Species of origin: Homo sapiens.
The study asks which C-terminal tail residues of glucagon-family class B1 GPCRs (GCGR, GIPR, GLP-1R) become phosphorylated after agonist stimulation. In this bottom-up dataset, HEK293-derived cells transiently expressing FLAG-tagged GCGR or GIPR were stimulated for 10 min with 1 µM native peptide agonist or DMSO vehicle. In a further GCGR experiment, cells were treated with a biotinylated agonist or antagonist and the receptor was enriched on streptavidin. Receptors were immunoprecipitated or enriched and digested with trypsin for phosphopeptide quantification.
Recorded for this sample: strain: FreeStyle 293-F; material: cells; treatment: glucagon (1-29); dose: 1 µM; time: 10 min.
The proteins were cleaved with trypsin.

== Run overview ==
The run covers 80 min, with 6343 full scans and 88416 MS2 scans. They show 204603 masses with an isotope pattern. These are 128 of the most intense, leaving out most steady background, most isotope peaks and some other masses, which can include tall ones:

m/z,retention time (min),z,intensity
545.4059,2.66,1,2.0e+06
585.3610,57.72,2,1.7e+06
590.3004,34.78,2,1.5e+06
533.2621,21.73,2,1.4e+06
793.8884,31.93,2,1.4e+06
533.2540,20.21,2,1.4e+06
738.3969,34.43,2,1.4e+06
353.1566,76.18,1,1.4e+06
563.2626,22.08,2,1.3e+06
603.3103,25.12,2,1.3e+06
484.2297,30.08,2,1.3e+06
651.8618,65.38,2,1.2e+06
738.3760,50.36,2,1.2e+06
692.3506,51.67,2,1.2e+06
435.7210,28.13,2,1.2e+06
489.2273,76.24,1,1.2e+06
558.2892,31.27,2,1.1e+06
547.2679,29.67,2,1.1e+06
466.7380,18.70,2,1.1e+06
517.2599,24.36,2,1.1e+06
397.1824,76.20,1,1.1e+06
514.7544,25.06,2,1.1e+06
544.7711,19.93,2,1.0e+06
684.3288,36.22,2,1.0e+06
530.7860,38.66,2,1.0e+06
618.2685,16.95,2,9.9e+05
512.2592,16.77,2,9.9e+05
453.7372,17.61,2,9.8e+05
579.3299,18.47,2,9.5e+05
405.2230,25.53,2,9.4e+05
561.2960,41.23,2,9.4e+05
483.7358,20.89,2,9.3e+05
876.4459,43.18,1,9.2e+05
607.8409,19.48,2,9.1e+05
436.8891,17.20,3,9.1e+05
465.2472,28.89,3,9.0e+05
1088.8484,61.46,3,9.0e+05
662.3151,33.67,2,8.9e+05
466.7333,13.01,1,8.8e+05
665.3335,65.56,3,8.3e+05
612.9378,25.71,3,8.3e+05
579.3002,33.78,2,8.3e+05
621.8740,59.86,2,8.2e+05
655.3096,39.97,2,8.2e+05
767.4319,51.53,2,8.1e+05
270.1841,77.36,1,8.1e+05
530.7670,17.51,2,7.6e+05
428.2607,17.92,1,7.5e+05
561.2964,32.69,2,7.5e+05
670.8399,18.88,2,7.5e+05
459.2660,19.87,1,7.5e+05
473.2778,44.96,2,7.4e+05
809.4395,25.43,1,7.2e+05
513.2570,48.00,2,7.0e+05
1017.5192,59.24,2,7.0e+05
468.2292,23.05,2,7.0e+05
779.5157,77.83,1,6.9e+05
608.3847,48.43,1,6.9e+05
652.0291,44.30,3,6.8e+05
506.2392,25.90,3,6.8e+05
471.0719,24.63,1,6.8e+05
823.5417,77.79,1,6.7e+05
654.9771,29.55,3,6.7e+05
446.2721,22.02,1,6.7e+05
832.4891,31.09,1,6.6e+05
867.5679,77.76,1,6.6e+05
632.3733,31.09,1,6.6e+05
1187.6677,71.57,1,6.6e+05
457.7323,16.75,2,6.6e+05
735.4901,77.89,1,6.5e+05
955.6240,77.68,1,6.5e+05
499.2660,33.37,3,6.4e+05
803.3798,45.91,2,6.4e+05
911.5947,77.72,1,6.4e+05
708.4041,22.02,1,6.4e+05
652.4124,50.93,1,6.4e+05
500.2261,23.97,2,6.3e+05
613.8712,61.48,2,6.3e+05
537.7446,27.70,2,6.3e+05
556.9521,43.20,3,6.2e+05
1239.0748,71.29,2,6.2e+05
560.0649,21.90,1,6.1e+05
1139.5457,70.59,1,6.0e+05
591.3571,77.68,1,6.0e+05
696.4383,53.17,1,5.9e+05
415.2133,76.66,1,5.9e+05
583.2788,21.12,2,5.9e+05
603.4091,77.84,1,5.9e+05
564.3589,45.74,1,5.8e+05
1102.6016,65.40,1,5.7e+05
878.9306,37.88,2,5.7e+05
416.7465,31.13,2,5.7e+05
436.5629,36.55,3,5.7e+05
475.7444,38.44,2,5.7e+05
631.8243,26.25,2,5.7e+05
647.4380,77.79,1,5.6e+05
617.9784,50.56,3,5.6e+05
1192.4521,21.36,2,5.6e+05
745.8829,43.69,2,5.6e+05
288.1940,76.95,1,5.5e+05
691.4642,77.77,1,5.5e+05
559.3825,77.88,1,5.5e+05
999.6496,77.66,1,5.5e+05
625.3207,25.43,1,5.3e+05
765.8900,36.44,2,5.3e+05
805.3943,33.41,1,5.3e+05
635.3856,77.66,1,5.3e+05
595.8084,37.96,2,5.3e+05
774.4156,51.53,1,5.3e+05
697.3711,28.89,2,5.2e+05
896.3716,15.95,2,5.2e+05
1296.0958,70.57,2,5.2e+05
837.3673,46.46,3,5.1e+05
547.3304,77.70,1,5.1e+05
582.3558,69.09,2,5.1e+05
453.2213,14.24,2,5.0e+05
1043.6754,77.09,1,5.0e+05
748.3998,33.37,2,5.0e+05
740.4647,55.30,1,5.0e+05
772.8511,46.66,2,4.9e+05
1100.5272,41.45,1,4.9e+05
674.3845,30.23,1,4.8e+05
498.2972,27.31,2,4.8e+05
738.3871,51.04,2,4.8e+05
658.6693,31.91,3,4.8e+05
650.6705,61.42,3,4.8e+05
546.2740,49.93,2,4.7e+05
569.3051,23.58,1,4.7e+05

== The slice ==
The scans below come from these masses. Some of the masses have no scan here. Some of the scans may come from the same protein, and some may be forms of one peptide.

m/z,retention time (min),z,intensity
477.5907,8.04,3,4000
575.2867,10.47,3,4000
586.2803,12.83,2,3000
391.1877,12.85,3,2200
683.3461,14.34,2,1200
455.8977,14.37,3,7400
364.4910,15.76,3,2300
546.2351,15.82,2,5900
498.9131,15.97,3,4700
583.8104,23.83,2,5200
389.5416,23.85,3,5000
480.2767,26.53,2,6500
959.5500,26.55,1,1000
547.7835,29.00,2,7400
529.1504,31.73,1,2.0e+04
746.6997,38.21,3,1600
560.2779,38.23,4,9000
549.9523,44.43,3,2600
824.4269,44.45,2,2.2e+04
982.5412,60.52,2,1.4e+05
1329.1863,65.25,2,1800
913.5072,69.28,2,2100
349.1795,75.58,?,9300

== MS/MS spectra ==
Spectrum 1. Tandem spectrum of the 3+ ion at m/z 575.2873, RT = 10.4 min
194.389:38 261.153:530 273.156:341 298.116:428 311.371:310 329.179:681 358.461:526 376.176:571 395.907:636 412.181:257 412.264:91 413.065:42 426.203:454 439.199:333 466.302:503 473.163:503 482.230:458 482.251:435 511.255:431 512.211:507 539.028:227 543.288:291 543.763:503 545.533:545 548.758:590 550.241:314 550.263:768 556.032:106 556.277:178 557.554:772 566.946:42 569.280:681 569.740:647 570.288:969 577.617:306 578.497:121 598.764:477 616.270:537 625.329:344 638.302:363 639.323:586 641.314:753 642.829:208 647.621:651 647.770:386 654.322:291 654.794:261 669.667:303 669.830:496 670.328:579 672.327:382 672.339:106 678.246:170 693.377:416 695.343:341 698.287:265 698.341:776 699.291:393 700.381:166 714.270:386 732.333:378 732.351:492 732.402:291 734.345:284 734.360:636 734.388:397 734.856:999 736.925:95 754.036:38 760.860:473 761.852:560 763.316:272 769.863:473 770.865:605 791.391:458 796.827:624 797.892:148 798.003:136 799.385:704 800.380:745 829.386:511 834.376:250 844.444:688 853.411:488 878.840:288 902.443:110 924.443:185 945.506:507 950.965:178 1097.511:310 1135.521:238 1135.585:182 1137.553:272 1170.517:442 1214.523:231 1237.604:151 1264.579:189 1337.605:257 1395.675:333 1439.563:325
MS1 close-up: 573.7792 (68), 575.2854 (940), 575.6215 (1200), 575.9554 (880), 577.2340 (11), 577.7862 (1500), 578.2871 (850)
Fragment ions: -
Match: no confident match

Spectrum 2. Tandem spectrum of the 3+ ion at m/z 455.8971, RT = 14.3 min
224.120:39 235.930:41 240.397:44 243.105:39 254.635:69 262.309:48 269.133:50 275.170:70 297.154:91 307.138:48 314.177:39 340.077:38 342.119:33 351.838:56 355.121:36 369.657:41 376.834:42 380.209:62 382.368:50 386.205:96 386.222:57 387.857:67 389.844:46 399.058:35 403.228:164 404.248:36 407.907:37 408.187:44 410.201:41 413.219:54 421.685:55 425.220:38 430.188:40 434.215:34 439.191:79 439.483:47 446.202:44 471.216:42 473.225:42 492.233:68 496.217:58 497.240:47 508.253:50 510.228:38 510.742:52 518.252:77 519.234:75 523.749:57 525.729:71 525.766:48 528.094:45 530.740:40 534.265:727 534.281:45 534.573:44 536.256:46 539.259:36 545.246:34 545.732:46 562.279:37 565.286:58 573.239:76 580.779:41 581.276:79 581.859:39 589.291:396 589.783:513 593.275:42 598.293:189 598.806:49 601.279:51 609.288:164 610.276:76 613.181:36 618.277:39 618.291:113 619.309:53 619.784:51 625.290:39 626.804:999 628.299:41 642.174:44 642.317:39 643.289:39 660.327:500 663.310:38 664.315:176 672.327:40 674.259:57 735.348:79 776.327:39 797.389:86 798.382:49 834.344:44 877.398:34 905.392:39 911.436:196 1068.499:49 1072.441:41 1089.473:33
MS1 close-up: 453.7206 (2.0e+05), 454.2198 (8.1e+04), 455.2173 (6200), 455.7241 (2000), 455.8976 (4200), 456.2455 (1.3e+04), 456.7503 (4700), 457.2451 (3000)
Fragment ions:
| m/z | ion |
|---|---|
| 275.170 | y3 |
| 386.205 | y4-NH3 |
| 403.228 | y4 |
| 473.225 | b10-H2O²⁺ |
| 497.240 | y10-NH3²⁺ |
| 518.252 | y5 |
| 534.265 | y11²⁺ |
| 589.291 | y6 |
| 589.783 | y12-NH3²⁺ |
| 598.293 | y12²⁺ |
| 601.279 | b13-H2O²⁺ |
| 618.291 | y13-NH3²⁺ |
| 626.804 | y13²⁺ |
| 642.317 | y7-H2O |
| 660.327 | y7 |
| 797.389 | y8 |
| 911.436 | y9 |
Match: LGQGVNHAADQAGK
Match probability: 99%
Source protein: Suprabasin (SBSN, Q6UWP8)

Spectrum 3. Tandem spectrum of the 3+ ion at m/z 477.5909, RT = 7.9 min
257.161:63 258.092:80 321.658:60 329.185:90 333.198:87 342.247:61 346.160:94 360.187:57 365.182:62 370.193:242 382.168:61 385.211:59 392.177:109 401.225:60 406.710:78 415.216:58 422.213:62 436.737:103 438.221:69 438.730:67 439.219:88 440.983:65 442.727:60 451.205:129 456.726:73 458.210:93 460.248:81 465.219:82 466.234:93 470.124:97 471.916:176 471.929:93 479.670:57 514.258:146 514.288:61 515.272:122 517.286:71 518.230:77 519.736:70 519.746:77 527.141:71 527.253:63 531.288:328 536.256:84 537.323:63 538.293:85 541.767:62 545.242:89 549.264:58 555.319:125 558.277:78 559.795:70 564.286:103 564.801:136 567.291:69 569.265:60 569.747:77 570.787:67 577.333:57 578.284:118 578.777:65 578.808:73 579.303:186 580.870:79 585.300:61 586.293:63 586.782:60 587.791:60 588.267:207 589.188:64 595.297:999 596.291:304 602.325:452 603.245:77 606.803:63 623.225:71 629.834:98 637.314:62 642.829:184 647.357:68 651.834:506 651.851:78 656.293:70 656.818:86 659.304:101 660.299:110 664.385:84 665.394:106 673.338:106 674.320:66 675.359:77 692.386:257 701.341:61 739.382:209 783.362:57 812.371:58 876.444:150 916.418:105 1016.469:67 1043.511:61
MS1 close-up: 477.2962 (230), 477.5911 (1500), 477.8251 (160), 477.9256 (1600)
Fragment ions:
| m/z | ion |
|---|---|
| 257.161 | y3-H2O |
| 346.160 | internal AHH |
| 370.193 | y8²⁺ |
| 406.710 | b8-NH3²⁺ |
| 438.730 | y9²⁺ |
| 460.248 | y5 |
| 471.916 | precursor-NH3³⁺ |
| 514.258 | y6-NH3 |
| 531.288 | y6 |
| 537.323 | b6-H2O |
| 538.293 | b6-NH3 |
| 555.319 | b6 |
| 558.277 | y12-NH3²⁺ |
| 578.808 | b12²⁺ |
| 585.300 | y7-NH3 |
| 586.782 | y13-NH3²⁺ |
| 595.297 | y13²⁺ |
| 602.325 | y7 |
| 642.829 | b14²⁺ |
| 651.834 | y14²⁺ |
| 664.385 | a7 |
| 675.359 | b7-NH3 |
| 692.386 | b7 |
| 739.382 | y8 |
| 876.444 | y9 |
Match: KLGQGAHHAAGQAGK
Match probability: 99%
Source protein: Suprabasin (SBSN, Q6UWP8)

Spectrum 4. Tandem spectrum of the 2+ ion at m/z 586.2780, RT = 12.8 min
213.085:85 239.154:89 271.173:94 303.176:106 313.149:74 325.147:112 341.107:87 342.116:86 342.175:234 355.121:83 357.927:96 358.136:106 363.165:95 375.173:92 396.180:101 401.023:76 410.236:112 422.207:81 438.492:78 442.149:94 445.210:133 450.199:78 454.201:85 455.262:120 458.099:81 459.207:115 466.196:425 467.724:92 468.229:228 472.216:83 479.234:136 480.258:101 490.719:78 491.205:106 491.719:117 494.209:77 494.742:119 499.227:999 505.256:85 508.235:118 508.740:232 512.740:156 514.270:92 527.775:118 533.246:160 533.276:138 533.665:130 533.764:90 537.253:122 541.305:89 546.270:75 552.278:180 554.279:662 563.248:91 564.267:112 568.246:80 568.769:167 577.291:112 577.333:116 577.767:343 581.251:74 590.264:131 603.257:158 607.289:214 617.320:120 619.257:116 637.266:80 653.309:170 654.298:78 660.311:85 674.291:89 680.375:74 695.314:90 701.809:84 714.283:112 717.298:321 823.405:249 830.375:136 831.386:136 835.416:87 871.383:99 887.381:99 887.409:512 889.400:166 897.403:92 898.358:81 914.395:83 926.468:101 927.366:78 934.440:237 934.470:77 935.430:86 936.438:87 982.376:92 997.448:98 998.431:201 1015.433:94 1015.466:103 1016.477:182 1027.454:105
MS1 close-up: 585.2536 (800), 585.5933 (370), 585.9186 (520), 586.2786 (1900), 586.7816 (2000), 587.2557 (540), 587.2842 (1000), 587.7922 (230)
Fragment ions:
| m/z | ion |
|---|---|
| 325.147 | b4-NH3 |
| 342.175 | b4 |
| 455.262 | b5 |
| 466.196 | y4 |
| 499.227 | y9-H2O²⁺ |
| 508.235 | y9²⁺ |
| 552.278 | b6-NH3 |
| 554.279 | precursor-CH4SO²⁺ |
| 577.767 | precursor-NH3²⁺ |
| 603.257 | y5 |
| 717.298 | y6 |
| 823.405 | y8-CH4SO |
| 830.375 | y7 |
| 831.386 | y7+i |
| 887.409 | y8 |
| 997.448 | y9-H2O |
| 998.431 | y9-NH3 |
| 1015.466 | y9 |
Match: GVQGLNHGM(+15.99)DK
Match probability: 99%
Source protein: Suprabasin (SBSN, Q6UWP8)

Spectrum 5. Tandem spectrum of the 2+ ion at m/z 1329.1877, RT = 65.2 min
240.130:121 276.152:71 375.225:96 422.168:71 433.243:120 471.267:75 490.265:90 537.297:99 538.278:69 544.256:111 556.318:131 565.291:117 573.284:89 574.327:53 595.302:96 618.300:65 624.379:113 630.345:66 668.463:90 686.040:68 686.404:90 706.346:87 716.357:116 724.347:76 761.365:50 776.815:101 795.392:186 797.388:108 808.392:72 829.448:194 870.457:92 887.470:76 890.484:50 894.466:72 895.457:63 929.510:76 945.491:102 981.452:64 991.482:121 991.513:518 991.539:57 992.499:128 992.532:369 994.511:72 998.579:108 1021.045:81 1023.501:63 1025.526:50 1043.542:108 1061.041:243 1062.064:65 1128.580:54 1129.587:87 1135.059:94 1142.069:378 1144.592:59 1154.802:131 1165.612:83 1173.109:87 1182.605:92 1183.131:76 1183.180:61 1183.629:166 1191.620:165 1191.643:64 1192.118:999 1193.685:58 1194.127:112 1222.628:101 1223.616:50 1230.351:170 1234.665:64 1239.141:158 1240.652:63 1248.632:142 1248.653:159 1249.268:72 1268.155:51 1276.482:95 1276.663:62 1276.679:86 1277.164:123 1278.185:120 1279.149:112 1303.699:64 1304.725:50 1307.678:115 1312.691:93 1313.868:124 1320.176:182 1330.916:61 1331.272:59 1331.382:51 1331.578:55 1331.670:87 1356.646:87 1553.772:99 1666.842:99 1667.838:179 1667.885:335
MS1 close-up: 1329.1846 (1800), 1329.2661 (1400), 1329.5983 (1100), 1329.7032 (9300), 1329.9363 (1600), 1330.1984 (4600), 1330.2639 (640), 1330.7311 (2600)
Fragment ions:
| m/z | ion |
|---|---|
| 276.152 | y3 |
| 375.225 | y4 |
| 433.243 | internal GYVI |
| 538.278 | y5 |
| 595.302 | y6 |
| 686.404 | b7 |
| 706.346 | y7-H2O |
| 724.347 | y7 |
| 795.392 | y8 |
| 870.457 | b9-H2O |
| 894.466 | y9 |
| 945.491 | b10 |
| 991.513 | y10 |
| 1142.069 | b23²⁺ |
| 1182.605 | b24-H2O²⁺ |
| 1191.620 | b24²⁺ |
| 1239.141 | b25-H2O²⁺ |
| 1276.663 | b26²⁺ |
| 1277.164 | b26²⁺+i |
| 1320.176 | precursor-H2O²⁺ |
| 1553.772 | b16 |
| 1666.842 | b17 |
| 1667.838 | b17+i |
Match: TLTGTVIDSGDGVTHVIPVAEGYVIGS
Match probability: 90%
Source protein: Actin-related protein 3 (ACTR3, P61158)

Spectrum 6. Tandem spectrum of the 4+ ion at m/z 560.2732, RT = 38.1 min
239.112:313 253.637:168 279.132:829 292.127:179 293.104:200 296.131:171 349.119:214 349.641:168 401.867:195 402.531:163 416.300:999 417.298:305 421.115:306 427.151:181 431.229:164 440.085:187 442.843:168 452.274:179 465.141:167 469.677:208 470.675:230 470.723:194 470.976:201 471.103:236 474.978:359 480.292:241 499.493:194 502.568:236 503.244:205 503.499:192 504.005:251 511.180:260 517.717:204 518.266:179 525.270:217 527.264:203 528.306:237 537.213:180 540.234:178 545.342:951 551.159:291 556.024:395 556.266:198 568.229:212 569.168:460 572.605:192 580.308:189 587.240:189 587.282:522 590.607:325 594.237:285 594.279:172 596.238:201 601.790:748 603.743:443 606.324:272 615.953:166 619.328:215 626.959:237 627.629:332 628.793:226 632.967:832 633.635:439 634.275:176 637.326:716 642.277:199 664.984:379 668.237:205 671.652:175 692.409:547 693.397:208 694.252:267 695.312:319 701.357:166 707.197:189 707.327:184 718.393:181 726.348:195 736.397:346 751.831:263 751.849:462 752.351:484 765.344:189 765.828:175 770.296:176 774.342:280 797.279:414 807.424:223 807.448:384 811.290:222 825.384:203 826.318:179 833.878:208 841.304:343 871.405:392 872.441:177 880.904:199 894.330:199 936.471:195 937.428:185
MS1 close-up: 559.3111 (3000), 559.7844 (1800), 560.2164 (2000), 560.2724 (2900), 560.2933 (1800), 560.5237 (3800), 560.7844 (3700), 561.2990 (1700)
Fragment ions:
| m/z | ion |
|---|---|
| 416.300 | y3 |
| 474.978 | y16⁴⁺ |
| 503.244 | y17⁴⁺ |
| 503.499 | y17⁴⁺+i |
| 511.180 | internal DHEE |
| 528.306 | y4-NH3 |
| 545.342 | y4 |
| 556.024 | precursor-NH3⁴⁺ |
| 580.308 | b5 |
| 587.282 | b11²⁺ |
| 601.790 | y9²⁺ |
| 619.328 | b6-H2O |
| 632.967 | y16³⁺ |
| 637.326 | b6 |
| 692.409 | y5 |
| 707.327 | b13-H2O²⁺ |
| 718.393 | b7-H2O |
| 736.397 | b7 |
| 751.849 | y12²⁺ |
| 752.351 | y12²⁺+i |
| 765.344 | b14-NH3²⁺ |
| 807.448 | b8 |
| 871.405 | y15-H2O²⁺ |
| 936.471 | y7 |
Match: DLIHTGVANDHEEDFELRK
Match probability: 99%
Source protein: Transportin-3 (TNPO3, Q9Y5L0)

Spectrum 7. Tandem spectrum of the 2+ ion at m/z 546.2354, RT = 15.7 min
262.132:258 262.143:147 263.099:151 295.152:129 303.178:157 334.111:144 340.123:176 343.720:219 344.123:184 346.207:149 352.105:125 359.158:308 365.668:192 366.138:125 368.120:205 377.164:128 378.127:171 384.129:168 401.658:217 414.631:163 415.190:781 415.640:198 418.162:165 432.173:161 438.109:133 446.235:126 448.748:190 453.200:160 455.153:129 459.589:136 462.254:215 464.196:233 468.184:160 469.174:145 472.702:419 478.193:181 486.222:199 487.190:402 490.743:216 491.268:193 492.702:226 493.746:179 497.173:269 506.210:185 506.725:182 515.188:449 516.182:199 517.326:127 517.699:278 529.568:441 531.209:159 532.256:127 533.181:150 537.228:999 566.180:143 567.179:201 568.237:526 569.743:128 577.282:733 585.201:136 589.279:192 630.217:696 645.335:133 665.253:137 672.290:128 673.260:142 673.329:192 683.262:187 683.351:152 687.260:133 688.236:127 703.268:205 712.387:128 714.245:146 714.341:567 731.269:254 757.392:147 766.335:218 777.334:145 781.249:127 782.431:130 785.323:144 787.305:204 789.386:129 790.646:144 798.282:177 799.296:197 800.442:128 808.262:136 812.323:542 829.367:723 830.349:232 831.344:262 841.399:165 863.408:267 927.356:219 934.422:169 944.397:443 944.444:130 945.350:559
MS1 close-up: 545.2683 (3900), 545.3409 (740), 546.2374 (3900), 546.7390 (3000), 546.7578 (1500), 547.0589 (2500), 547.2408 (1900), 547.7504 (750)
Fragment ions:
| m/z | ion |
|---|---|
| 262.143 | y2 |
| 263.099 | b2 |
| 366.138 | b6²⁺ |
| 368.120 | internal DDH |
| 378.127 | b3 |
| 415.190 | y7²⁺ |
| 462.254 | y4 |
| 464.196 | y8-NH3²⁺ |
| 472.702 | y8²⁺ |
| 487.190 | a4 |
| 497.173 | b4-H2O |
| 515.188 | b4 |
| 537.228 | precursor-H2O²⁺ |
| 577.282 | y5 |
| 630.217 | b5 |
| 703.268 | a6 |
| 714.341 | y6 |
| 731.269 | b6 |
| 812.323 | b7-H2O |
| 829.367 | y7 |
| 927.356 | b8-H2O |
| 944.397 | y8 |
| 945.350 | b8 |
Match: FDDHDTVDK
Match probability: 99%
Source protein: Heterogeneous nuclear ribonucleoprotein A3 (HNRNPA3, P51991)

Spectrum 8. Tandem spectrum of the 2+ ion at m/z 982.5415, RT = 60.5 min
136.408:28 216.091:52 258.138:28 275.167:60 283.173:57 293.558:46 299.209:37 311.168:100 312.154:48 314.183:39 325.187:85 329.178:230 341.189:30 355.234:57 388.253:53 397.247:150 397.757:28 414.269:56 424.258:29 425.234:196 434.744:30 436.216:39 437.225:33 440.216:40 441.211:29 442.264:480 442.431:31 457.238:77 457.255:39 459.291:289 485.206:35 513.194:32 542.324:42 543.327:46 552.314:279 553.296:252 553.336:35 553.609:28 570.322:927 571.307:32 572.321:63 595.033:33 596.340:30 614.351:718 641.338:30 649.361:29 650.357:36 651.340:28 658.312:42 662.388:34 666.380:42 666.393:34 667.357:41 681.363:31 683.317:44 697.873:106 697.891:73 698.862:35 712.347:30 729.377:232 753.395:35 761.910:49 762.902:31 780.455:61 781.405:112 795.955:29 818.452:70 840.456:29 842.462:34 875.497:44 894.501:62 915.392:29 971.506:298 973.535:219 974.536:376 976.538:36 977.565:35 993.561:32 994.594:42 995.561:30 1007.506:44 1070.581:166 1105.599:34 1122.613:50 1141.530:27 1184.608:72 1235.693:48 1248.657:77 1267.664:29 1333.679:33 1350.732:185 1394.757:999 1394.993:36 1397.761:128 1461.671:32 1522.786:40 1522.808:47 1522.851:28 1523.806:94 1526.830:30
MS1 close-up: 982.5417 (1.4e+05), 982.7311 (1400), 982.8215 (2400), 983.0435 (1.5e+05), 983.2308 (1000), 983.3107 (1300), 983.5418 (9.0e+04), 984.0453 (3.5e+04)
Fragment ions: -
Match: not identified

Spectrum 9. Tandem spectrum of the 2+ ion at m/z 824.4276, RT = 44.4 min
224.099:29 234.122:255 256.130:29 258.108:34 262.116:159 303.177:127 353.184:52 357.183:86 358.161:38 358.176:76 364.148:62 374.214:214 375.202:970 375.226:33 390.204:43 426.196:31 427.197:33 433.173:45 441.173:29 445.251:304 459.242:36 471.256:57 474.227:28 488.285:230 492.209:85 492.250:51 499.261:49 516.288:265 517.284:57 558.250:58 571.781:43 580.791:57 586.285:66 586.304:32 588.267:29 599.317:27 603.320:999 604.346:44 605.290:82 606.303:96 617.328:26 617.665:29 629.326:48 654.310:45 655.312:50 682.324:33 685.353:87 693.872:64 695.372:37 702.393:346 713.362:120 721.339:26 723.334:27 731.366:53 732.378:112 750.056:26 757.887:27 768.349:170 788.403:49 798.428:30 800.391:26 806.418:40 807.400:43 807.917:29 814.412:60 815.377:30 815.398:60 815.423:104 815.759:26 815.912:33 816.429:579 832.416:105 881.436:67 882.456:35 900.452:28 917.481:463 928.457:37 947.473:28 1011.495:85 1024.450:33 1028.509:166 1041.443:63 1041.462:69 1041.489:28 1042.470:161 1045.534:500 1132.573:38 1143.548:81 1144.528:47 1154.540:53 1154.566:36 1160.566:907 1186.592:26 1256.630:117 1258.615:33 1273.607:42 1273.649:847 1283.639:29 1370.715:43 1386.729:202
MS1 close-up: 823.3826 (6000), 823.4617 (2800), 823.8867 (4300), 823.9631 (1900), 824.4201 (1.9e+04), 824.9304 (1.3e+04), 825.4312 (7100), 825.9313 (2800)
Fragment ions:
| m/z | ion |
|---|---|
| 234.122 | a2 |
| 262.116 | b2 |
| 303.177 | y2 |
| 357.183 | y3-NH3 |
| 358.176 | b3-NH3 |
| 374.214 | y3 |
| 375.202 | b3 |
| 445.251 | y4 |
| 459.242 | y9²⁺ |
| 471.256 | b4-NH3 |
| 488.285 | b4 |
| 499.261 | y5-NH3 |
| 516.288 | y5 |
| 571.781 | y11-H2O²⁺ |
| 580.791 | y11²⁺ |
| 586.285 | b5-NH3 |
| 603.320 | b5 |
| 685.353 | y7-NH3 |
| 693.872 | y13²⁺ |
| 702.393 | y7 |
| 713.362 | b6-H2O |
| 731.366 | b6 |
| 798.428 | y8-H2O |
| 814.412 | b7-H2O |
| 815.398 | b7-NH3 |
| 815.423 | precursor-H2O²⁺ |
| 815.912 | precursor-NH3²⁺ |
| 816.429 | y8 |
| 832.416 | b7 |
| 900.452 | y9-NH3 |
| 917.481 | y9 |
| 928.457 | b8-H2O |
| 1028.509 | b9-NH3 |
| 1045.534 | b9 |
| 1132.573 | b10 |
| 1143.548 | y11-NH3 |
| 1160.566 | y11 |
| 1256.630 | b12-H2O |
| 1273.649 | y12 |
| 1386.729 | y13 |
Match: NFILDQTNVSAAAQR
Match probability: 99%
Source protein: Heterogeneous nuclear ribonucleoprotein U (HNRNPU, Q00839)

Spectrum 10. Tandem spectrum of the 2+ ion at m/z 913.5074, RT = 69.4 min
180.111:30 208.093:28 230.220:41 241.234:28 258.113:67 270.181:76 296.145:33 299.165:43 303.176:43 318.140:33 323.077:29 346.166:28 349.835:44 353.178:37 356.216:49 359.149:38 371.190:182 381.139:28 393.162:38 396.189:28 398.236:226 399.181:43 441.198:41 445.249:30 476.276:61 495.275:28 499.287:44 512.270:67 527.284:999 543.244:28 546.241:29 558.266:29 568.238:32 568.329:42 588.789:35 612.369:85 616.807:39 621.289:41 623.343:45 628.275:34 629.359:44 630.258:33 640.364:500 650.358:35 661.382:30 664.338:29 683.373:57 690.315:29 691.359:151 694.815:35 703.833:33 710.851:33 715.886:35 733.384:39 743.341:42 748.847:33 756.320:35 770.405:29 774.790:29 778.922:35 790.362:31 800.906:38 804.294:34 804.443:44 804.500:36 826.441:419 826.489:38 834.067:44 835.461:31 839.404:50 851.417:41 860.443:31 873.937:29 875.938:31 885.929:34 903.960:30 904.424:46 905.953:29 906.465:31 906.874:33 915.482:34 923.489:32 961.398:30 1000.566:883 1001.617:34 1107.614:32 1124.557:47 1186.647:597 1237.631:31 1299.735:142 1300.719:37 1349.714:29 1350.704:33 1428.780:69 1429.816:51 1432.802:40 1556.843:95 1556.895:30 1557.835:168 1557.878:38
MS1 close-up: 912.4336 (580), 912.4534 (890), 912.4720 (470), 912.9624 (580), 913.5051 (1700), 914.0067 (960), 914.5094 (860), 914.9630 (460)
Fragment ions:
| m/z | ion |
|---|---|
| 270.181 | b2 |
| 353.178 | internal IQE-H2O |
| 371.190 | internal IQE |
| 398.236 | b3 |
| 499.287 | a4 |
| 527.284 | b4 |
| 612.369 | a5 |
| 623.343 | b5-NH3 |
| 640.364 | b5 |
| 650.358 | y11²⁺ |
| 691.359 | y6 |
| 770.405 | y13-NH3²⁺ |
| 778.922 | y13²⁺ |
| 804.443 | y7 |
| 826.441 | b6 |
| 835.461 | y14²⁺ |
| 906.465 | b7-NH3 |
| 923.489 | b7 |
| 1000.566 | y9 |
| 1186.647 | y10 |
| 1299.735 | y11 |
| 1428.780 | y12 |
| 1556.843 | y13 |
| 1557.835 | y13+i |
Match: (+57.02)-VIQEIWPVLSETLNK
Match probability: 90%
Source protein: Transportin-3 (TNPO3, Q9Y5L0)

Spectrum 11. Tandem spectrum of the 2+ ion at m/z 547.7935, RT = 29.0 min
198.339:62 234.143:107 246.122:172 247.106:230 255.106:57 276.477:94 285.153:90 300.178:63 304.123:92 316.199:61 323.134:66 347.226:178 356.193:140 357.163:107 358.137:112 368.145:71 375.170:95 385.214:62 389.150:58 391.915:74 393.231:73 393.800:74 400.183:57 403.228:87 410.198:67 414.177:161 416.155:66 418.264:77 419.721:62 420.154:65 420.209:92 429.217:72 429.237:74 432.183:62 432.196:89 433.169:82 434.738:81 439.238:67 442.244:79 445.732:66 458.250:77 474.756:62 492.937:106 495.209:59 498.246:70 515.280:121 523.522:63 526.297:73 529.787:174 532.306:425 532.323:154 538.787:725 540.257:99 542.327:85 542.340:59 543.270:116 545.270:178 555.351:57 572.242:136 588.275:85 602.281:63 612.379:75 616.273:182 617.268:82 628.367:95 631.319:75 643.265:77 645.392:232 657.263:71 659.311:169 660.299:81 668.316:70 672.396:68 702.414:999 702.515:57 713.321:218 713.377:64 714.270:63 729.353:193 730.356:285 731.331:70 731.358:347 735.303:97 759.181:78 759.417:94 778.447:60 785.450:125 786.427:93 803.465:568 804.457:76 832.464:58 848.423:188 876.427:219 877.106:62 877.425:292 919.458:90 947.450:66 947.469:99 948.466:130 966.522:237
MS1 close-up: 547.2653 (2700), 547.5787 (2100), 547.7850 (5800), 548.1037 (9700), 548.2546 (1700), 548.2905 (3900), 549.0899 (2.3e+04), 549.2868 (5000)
Fragment ions:
| m/z | ion |
|---|---|
| 234.143 | y2 |
| 285.153 | internal GIN |
| 347.226 | y3 |
| 356.193 | internal GINA |
| 375.170 | b3-H2O |
| 393.231 | y8-H2O²⁺ |
| 418.264 | y4 |
| 432.183 | b4-H2O |
| 433.169 | b4-NH3 |
| 474.756 | y9-H2O²⁺ |
| 515.280 | y5-NH3 |
| 532.306 | y5 |
| 538.787 | precursor-H2O²⁺ |
| 545.270 | b5-H2O |
| 628.367 | y6-NH3 |
| 645.392 | y6 |
| 659.311 | b6-H2O |
| 660.299 | b6-NH3 |
| 702.414 | y7 |
| 730.356 | b7-H2O |
| 731.331 | b7-NH3 |
| 785.450 | y8-H2O |
| 786.427 | y8-NH3 |
| 803.465 | y8 |
| 948.466 | b9 |
| 966.522 | y9 |
Match: QYTGINAISK
Match probability: 99%
Source protein: Actin-related protein 3 (ACTR3, P61158)

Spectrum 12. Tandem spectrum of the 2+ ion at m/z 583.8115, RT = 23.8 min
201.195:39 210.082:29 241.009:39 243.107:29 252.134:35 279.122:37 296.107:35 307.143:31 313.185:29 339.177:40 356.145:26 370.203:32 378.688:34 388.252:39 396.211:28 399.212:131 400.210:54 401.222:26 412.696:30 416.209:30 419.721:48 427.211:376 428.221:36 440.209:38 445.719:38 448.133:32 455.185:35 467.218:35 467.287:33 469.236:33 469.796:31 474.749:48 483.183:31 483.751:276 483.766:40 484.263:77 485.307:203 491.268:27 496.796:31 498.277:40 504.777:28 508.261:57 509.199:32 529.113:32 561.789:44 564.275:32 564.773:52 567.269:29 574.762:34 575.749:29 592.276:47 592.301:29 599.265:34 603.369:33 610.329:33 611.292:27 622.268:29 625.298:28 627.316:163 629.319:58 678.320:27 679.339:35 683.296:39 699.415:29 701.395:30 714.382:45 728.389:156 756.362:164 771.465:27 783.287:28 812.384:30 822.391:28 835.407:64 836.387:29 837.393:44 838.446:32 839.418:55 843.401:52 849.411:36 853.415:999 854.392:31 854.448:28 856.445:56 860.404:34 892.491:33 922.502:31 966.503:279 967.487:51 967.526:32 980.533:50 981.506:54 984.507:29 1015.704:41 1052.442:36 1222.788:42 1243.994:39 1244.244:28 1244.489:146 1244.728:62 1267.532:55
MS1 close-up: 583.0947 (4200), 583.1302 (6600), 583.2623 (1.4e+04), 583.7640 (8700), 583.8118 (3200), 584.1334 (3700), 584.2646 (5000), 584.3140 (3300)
Fragment ions:
| m/z | ion |
|---|---|
| 356.145 | internal PEE |
| 378.688 | y6²⁺ |
| 399.212 | y3 |
| 427.211 | y7²⁺ |
| 474.749 | y8-H2O²⁺ |
| 483.751 | y8²⁺ |
| 498.277 | y4 |
| 592.276 | internal PEEVH |
| 627.316 | y5 |
| 756.362 | y6 |
| 835.407 | y7-H2O |
| 836.387 | y7-NH3 |
| 853.415 | y7 |
| 966.503 | y8 |
Match: TVLPEEVHSR
Match probability: 99%
Source protein: Transportin-3 (TNPO3, Q9Y5L0)

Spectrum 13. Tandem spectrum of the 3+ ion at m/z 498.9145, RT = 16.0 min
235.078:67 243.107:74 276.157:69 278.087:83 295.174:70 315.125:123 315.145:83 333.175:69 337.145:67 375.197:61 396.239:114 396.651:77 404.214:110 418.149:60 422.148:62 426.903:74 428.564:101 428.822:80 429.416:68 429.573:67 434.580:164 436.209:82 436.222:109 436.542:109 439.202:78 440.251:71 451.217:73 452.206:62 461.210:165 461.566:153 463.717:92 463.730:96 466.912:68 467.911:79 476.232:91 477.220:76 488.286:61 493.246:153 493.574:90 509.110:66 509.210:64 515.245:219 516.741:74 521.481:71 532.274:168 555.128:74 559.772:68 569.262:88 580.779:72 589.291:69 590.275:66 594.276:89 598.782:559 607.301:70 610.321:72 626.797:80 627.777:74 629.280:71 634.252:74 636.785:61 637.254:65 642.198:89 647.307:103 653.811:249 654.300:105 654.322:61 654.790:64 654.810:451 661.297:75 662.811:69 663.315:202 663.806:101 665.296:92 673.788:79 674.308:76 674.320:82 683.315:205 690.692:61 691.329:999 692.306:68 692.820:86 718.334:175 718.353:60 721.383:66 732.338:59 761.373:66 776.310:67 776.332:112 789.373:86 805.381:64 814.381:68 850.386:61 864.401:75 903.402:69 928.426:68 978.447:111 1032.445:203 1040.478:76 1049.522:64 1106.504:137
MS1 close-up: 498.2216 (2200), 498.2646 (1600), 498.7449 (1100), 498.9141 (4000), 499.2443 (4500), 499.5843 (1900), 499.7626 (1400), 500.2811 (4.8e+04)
Against scan 2, this peptide measures about 129.05 Da heavier. Moved by the same mass: that scan's y3 to 404.214 (y4 here), y4 to 532.274 (y5 here), y5 to 647.307 (y6 here), y6 to 718.334 (y7 here), y7 to 789.373 (y8 here).
Fragment ions:
| m/z | ion |
|---|---|
| 243.107 | internal GQG |
| 276.157 | y2 |
| 315.145 | y6-H2O²⁺ |
| 333.175 | y3 |
| 404.214 | y4 |
| 463.717 | y9²⁺ |
| 493.246 | precursor-NH3³⁺ |
| 515.245 | y5-NH3 |
| 532.274 | y5 |
| 590.275 | y12-NH3²⁺ |
| 598.782 | y12²⁺ |
| 629.280 | y6-H2O |
| 647.307 | y6 |
| 653.811 | y13-H2O²⁺ |
| 654.300 | y13-NH3²⁺ |
| 662.811 | y13²⁺ |
| 691.329 | y14²⁺ |
| 718.334 | y7 |
| 789.373 | y8 |
| 1040.478 | y10 |
Match: LGQGVNHAADQAGKE
Match probability: 99%
Source protein: Suprabasin (SBSN, Q6UWP8)

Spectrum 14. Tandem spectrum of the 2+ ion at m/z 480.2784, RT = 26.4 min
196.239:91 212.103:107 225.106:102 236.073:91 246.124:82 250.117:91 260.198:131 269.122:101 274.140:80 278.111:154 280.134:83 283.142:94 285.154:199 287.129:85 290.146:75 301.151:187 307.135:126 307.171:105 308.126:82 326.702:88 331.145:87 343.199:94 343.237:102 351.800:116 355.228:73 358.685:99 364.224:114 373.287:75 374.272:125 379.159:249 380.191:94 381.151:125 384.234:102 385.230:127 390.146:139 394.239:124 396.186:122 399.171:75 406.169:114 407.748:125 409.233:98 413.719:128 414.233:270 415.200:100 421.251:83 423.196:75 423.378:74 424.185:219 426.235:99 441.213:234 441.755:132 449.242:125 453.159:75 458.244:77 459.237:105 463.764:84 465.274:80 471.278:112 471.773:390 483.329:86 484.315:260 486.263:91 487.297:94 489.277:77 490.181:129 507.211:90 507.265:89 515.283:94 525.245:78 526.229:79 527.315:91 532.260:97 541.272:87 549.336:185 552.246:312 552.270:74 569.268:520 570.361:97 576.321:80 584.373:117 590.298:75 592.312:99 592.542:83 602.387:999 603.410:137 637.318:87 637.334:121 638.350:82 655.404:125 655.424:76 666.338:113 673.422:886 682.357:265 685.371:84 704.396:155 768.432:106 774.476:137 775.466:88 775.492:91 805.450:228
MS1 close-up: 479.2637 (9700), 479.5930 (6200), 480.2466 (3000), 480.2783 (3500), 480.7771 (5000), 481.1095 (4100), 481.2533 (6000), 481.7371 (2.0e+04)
Fragment ions:
| m/z | ion |
|---|---|
| 260.198 | y2 |
| 269.122 | b2-H2O |
| 274.140 | internal TAT |
| 283.142 | internal ATQ-H2O |
| 301.151 | internal ATQ |
| 343.199 | internal TQL |
| 373.287 | y3 |
| 414.233 | internal ATQL |
| 441.213 | b4-H2O |
| 471.278 | precursor-H2O²⁺ |
| 471.773 | precursor-NH3²⁺ |
| 483.329 | y4-H2O |
| 484.315 | y4-NH3 |
| 569.268 | b5-H2O |
| 584.373 | y5-H2O |
| 602.387 | y5 |
| 655.404 | y6-H2O |
| 673.422 | y6 |
| 682.357 | b6-H2O |
| 774.476 | y7 |
Match: (+57.02)-QTATQLLK
Match probability: 90%
Source protein: Large ribosomal subunit protein eL8 (RPL7A, P62424)

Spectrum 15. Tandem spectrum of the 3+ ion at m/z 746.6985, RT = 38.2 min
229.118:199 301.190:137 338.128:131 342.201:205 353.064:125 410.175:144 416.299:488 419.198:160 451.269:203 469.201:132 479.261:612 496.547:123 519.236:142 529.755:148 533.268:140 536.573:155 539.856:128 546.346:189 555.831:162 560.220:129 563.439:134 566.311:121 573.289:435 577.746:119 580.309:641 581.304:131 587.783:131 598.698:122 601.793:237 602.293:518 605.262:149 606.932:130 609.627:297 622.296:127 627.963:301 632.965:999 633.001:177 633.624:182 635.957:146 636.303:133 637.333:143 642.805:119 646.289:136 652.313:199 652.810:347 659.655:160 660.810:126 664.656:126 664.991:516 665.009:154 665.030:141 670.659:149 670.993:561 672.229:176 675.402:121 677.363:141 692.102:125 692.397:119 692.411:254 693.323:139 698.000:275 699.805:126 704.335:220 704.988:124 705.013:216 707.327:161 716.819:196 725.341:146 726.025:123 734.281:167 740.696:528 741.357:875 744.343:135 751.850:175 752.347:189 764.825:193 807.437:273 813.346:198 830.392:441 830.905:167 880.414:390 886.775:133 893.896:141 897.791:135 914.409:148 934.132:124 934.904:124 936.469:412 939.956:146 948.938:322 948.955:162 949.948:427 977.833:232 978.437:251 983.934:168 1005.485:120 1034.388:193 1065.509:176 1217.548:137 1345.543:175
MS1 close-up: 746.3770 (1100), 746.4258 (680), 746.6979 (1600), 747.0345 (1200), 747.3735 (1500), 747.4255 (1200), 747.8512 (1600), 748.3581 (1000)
Same neutral mass as scan 6, in a different charge state and at about the same time. Recurring here: that scan's b6, b8, y3, y5, y7, y9²⁺, y12²⁺ and y16³⁺.
Fragment ions:
| m/z | ion |
|---|---|
| 229.118 | b2 |
| 342.201 | b3 |
| 416.299 | y3 |
| 451.269 | a4 |
| 479.261 | b4 |
| 533.268 | y8²⁺ |
| 580.309 | b5 |
| 601.793 | y9²⁺ |
| 632.965 | y16³⁺ |
| 637.333 | b6 |
| 642.805 | b12-H2O²⁺ |
| 670.659 | y17³⁺ |
| 692.411 | y5 |
| 707.327 | b13-H2O²⁺ |
| 740.696 | precursor-H2O³⁺ |
| 751.850 | y12²⁺ |
| 752.347 | y12²⁺+i |
| 764.825 | b14-H2O²⁺ |
| 807.437 | b8 |
| 880.414 | y15²⁺ |
| 936.469 | y7 |
| 939.956 | y16-H2O²⁺ |
| 948.938 | y16²⁺ |
| 1005.485 | y17²⁺ |
| 1065.509 | y8 |
Match: DLIHTGVANDHEEDFELRK
Match probability: 99%
Source protein: Transportin-3 (TNPO3, Q9Y5L0)

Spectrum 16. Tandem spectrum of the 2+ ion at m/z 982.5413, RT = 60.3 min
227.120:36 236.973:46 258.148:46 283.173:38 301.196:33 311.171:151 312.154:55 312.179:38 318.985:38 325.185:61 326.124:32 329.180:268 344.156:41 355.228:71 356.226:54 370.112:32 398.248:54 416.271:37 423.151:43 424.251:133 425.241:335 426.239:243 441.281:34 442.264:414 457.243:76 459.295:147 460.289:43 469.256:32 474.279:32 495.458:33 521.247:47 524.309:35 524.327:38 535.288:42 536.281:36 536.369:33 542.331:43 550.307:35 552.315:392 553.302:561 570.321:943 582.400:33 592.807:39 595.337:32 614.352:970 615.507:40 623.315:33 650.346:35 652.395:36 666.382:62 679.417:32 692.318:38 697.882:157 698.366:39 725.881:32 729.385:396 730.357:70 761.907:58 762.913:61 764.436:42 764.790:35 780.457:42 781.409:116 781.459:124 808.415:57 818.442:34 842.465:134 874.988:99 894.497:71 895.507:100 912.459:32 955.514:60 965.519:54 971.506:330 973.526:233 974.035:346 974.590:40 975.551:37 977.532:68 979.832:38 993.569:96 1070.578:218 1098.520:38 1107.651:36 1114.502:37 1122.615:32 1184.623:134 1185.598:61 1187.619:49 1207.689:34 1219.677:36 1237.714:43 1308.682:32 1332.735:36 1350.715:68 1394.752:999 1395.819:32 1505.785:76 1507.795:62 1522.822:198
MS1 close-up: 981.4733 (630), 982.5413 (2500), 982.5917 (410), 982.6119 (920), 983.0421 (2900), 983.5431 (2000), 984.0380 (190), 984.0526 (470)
Fragment ions: -
Match: unassigned

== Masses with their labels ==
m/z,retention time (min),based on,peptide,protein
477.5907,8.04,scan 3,KLGQGAHHAAGQAGK,SBSN
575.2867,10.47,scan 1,unknown,-
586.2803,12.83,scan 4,GVQGLNHGM(+15.99)DK,SBSN
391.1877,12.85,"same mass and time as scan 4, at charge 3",GVQGLNHGM(+15.99)DK,SBSN
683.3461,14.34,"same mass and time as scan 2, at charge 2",LGQGVNHAADQAGK,SBSN
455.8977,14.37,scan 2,LGQGVNHAADQAGK,SBSN
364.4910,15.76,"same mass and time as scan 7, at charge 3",FDDHDTVDK,HNRNPA3
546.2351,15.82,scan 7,FDDHDTVDK,HNRNPA3
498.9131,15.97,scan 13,LGQGVNHAADQAGKE,SBSN
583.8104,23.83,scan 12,TVLPEEVHSR,TNPO3
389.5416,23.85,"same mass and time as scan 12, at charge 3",TVLPEEVHSR,TNPO3
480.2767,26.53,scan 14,(+57.02)-QTATQLLK,RPL7A
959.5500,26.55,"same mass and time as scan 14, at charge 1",(+57.02)-QTATQLLK,RPL7A
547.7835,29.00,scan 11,QYTGINAISK,ACTR3
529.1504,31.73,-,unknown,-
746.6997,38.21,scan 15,DLIHTGVANDHEEDFELRK,TNPO3
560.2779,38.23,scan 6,DLIHTGVANDHEEDFELRK,TNPO3
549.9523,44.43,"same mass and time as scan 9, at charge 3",NFILDQTNVSAAAQR,HNRNPU
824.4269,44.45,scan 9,NFILDQTNVSAAAQR,HNRNPU
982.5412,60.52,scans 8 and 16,unknown,-
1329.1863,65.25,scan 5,TLTGTVIDSGDGVTHVIPVAEGYVIGS,ACTR3
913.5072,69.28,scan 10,(+57.02)-VIQEIWPVLSETLNK,TNPO3
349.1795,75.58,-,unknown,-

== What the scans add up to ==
- Scans 2, 3, 4 and 13: 4 peptides of Suprabasin (SBSN, Q6UWP8). These scans cover residues 86-96, 494-508 and 511-525 of its 590 residues.
- Scans 5 and 11: 2 peptides of Actin-related protein 3 (ACTR3, P61158). These scans cover residues 162-188 and 255-264 of its 418 residues.
- Scans 6, 10, 12 and 15: 3 peptides of Transportin-3 (TNPO3, Q9Y5L0). These scans cover residues 148-157, 637-651 and 801-819 of its 923 residues.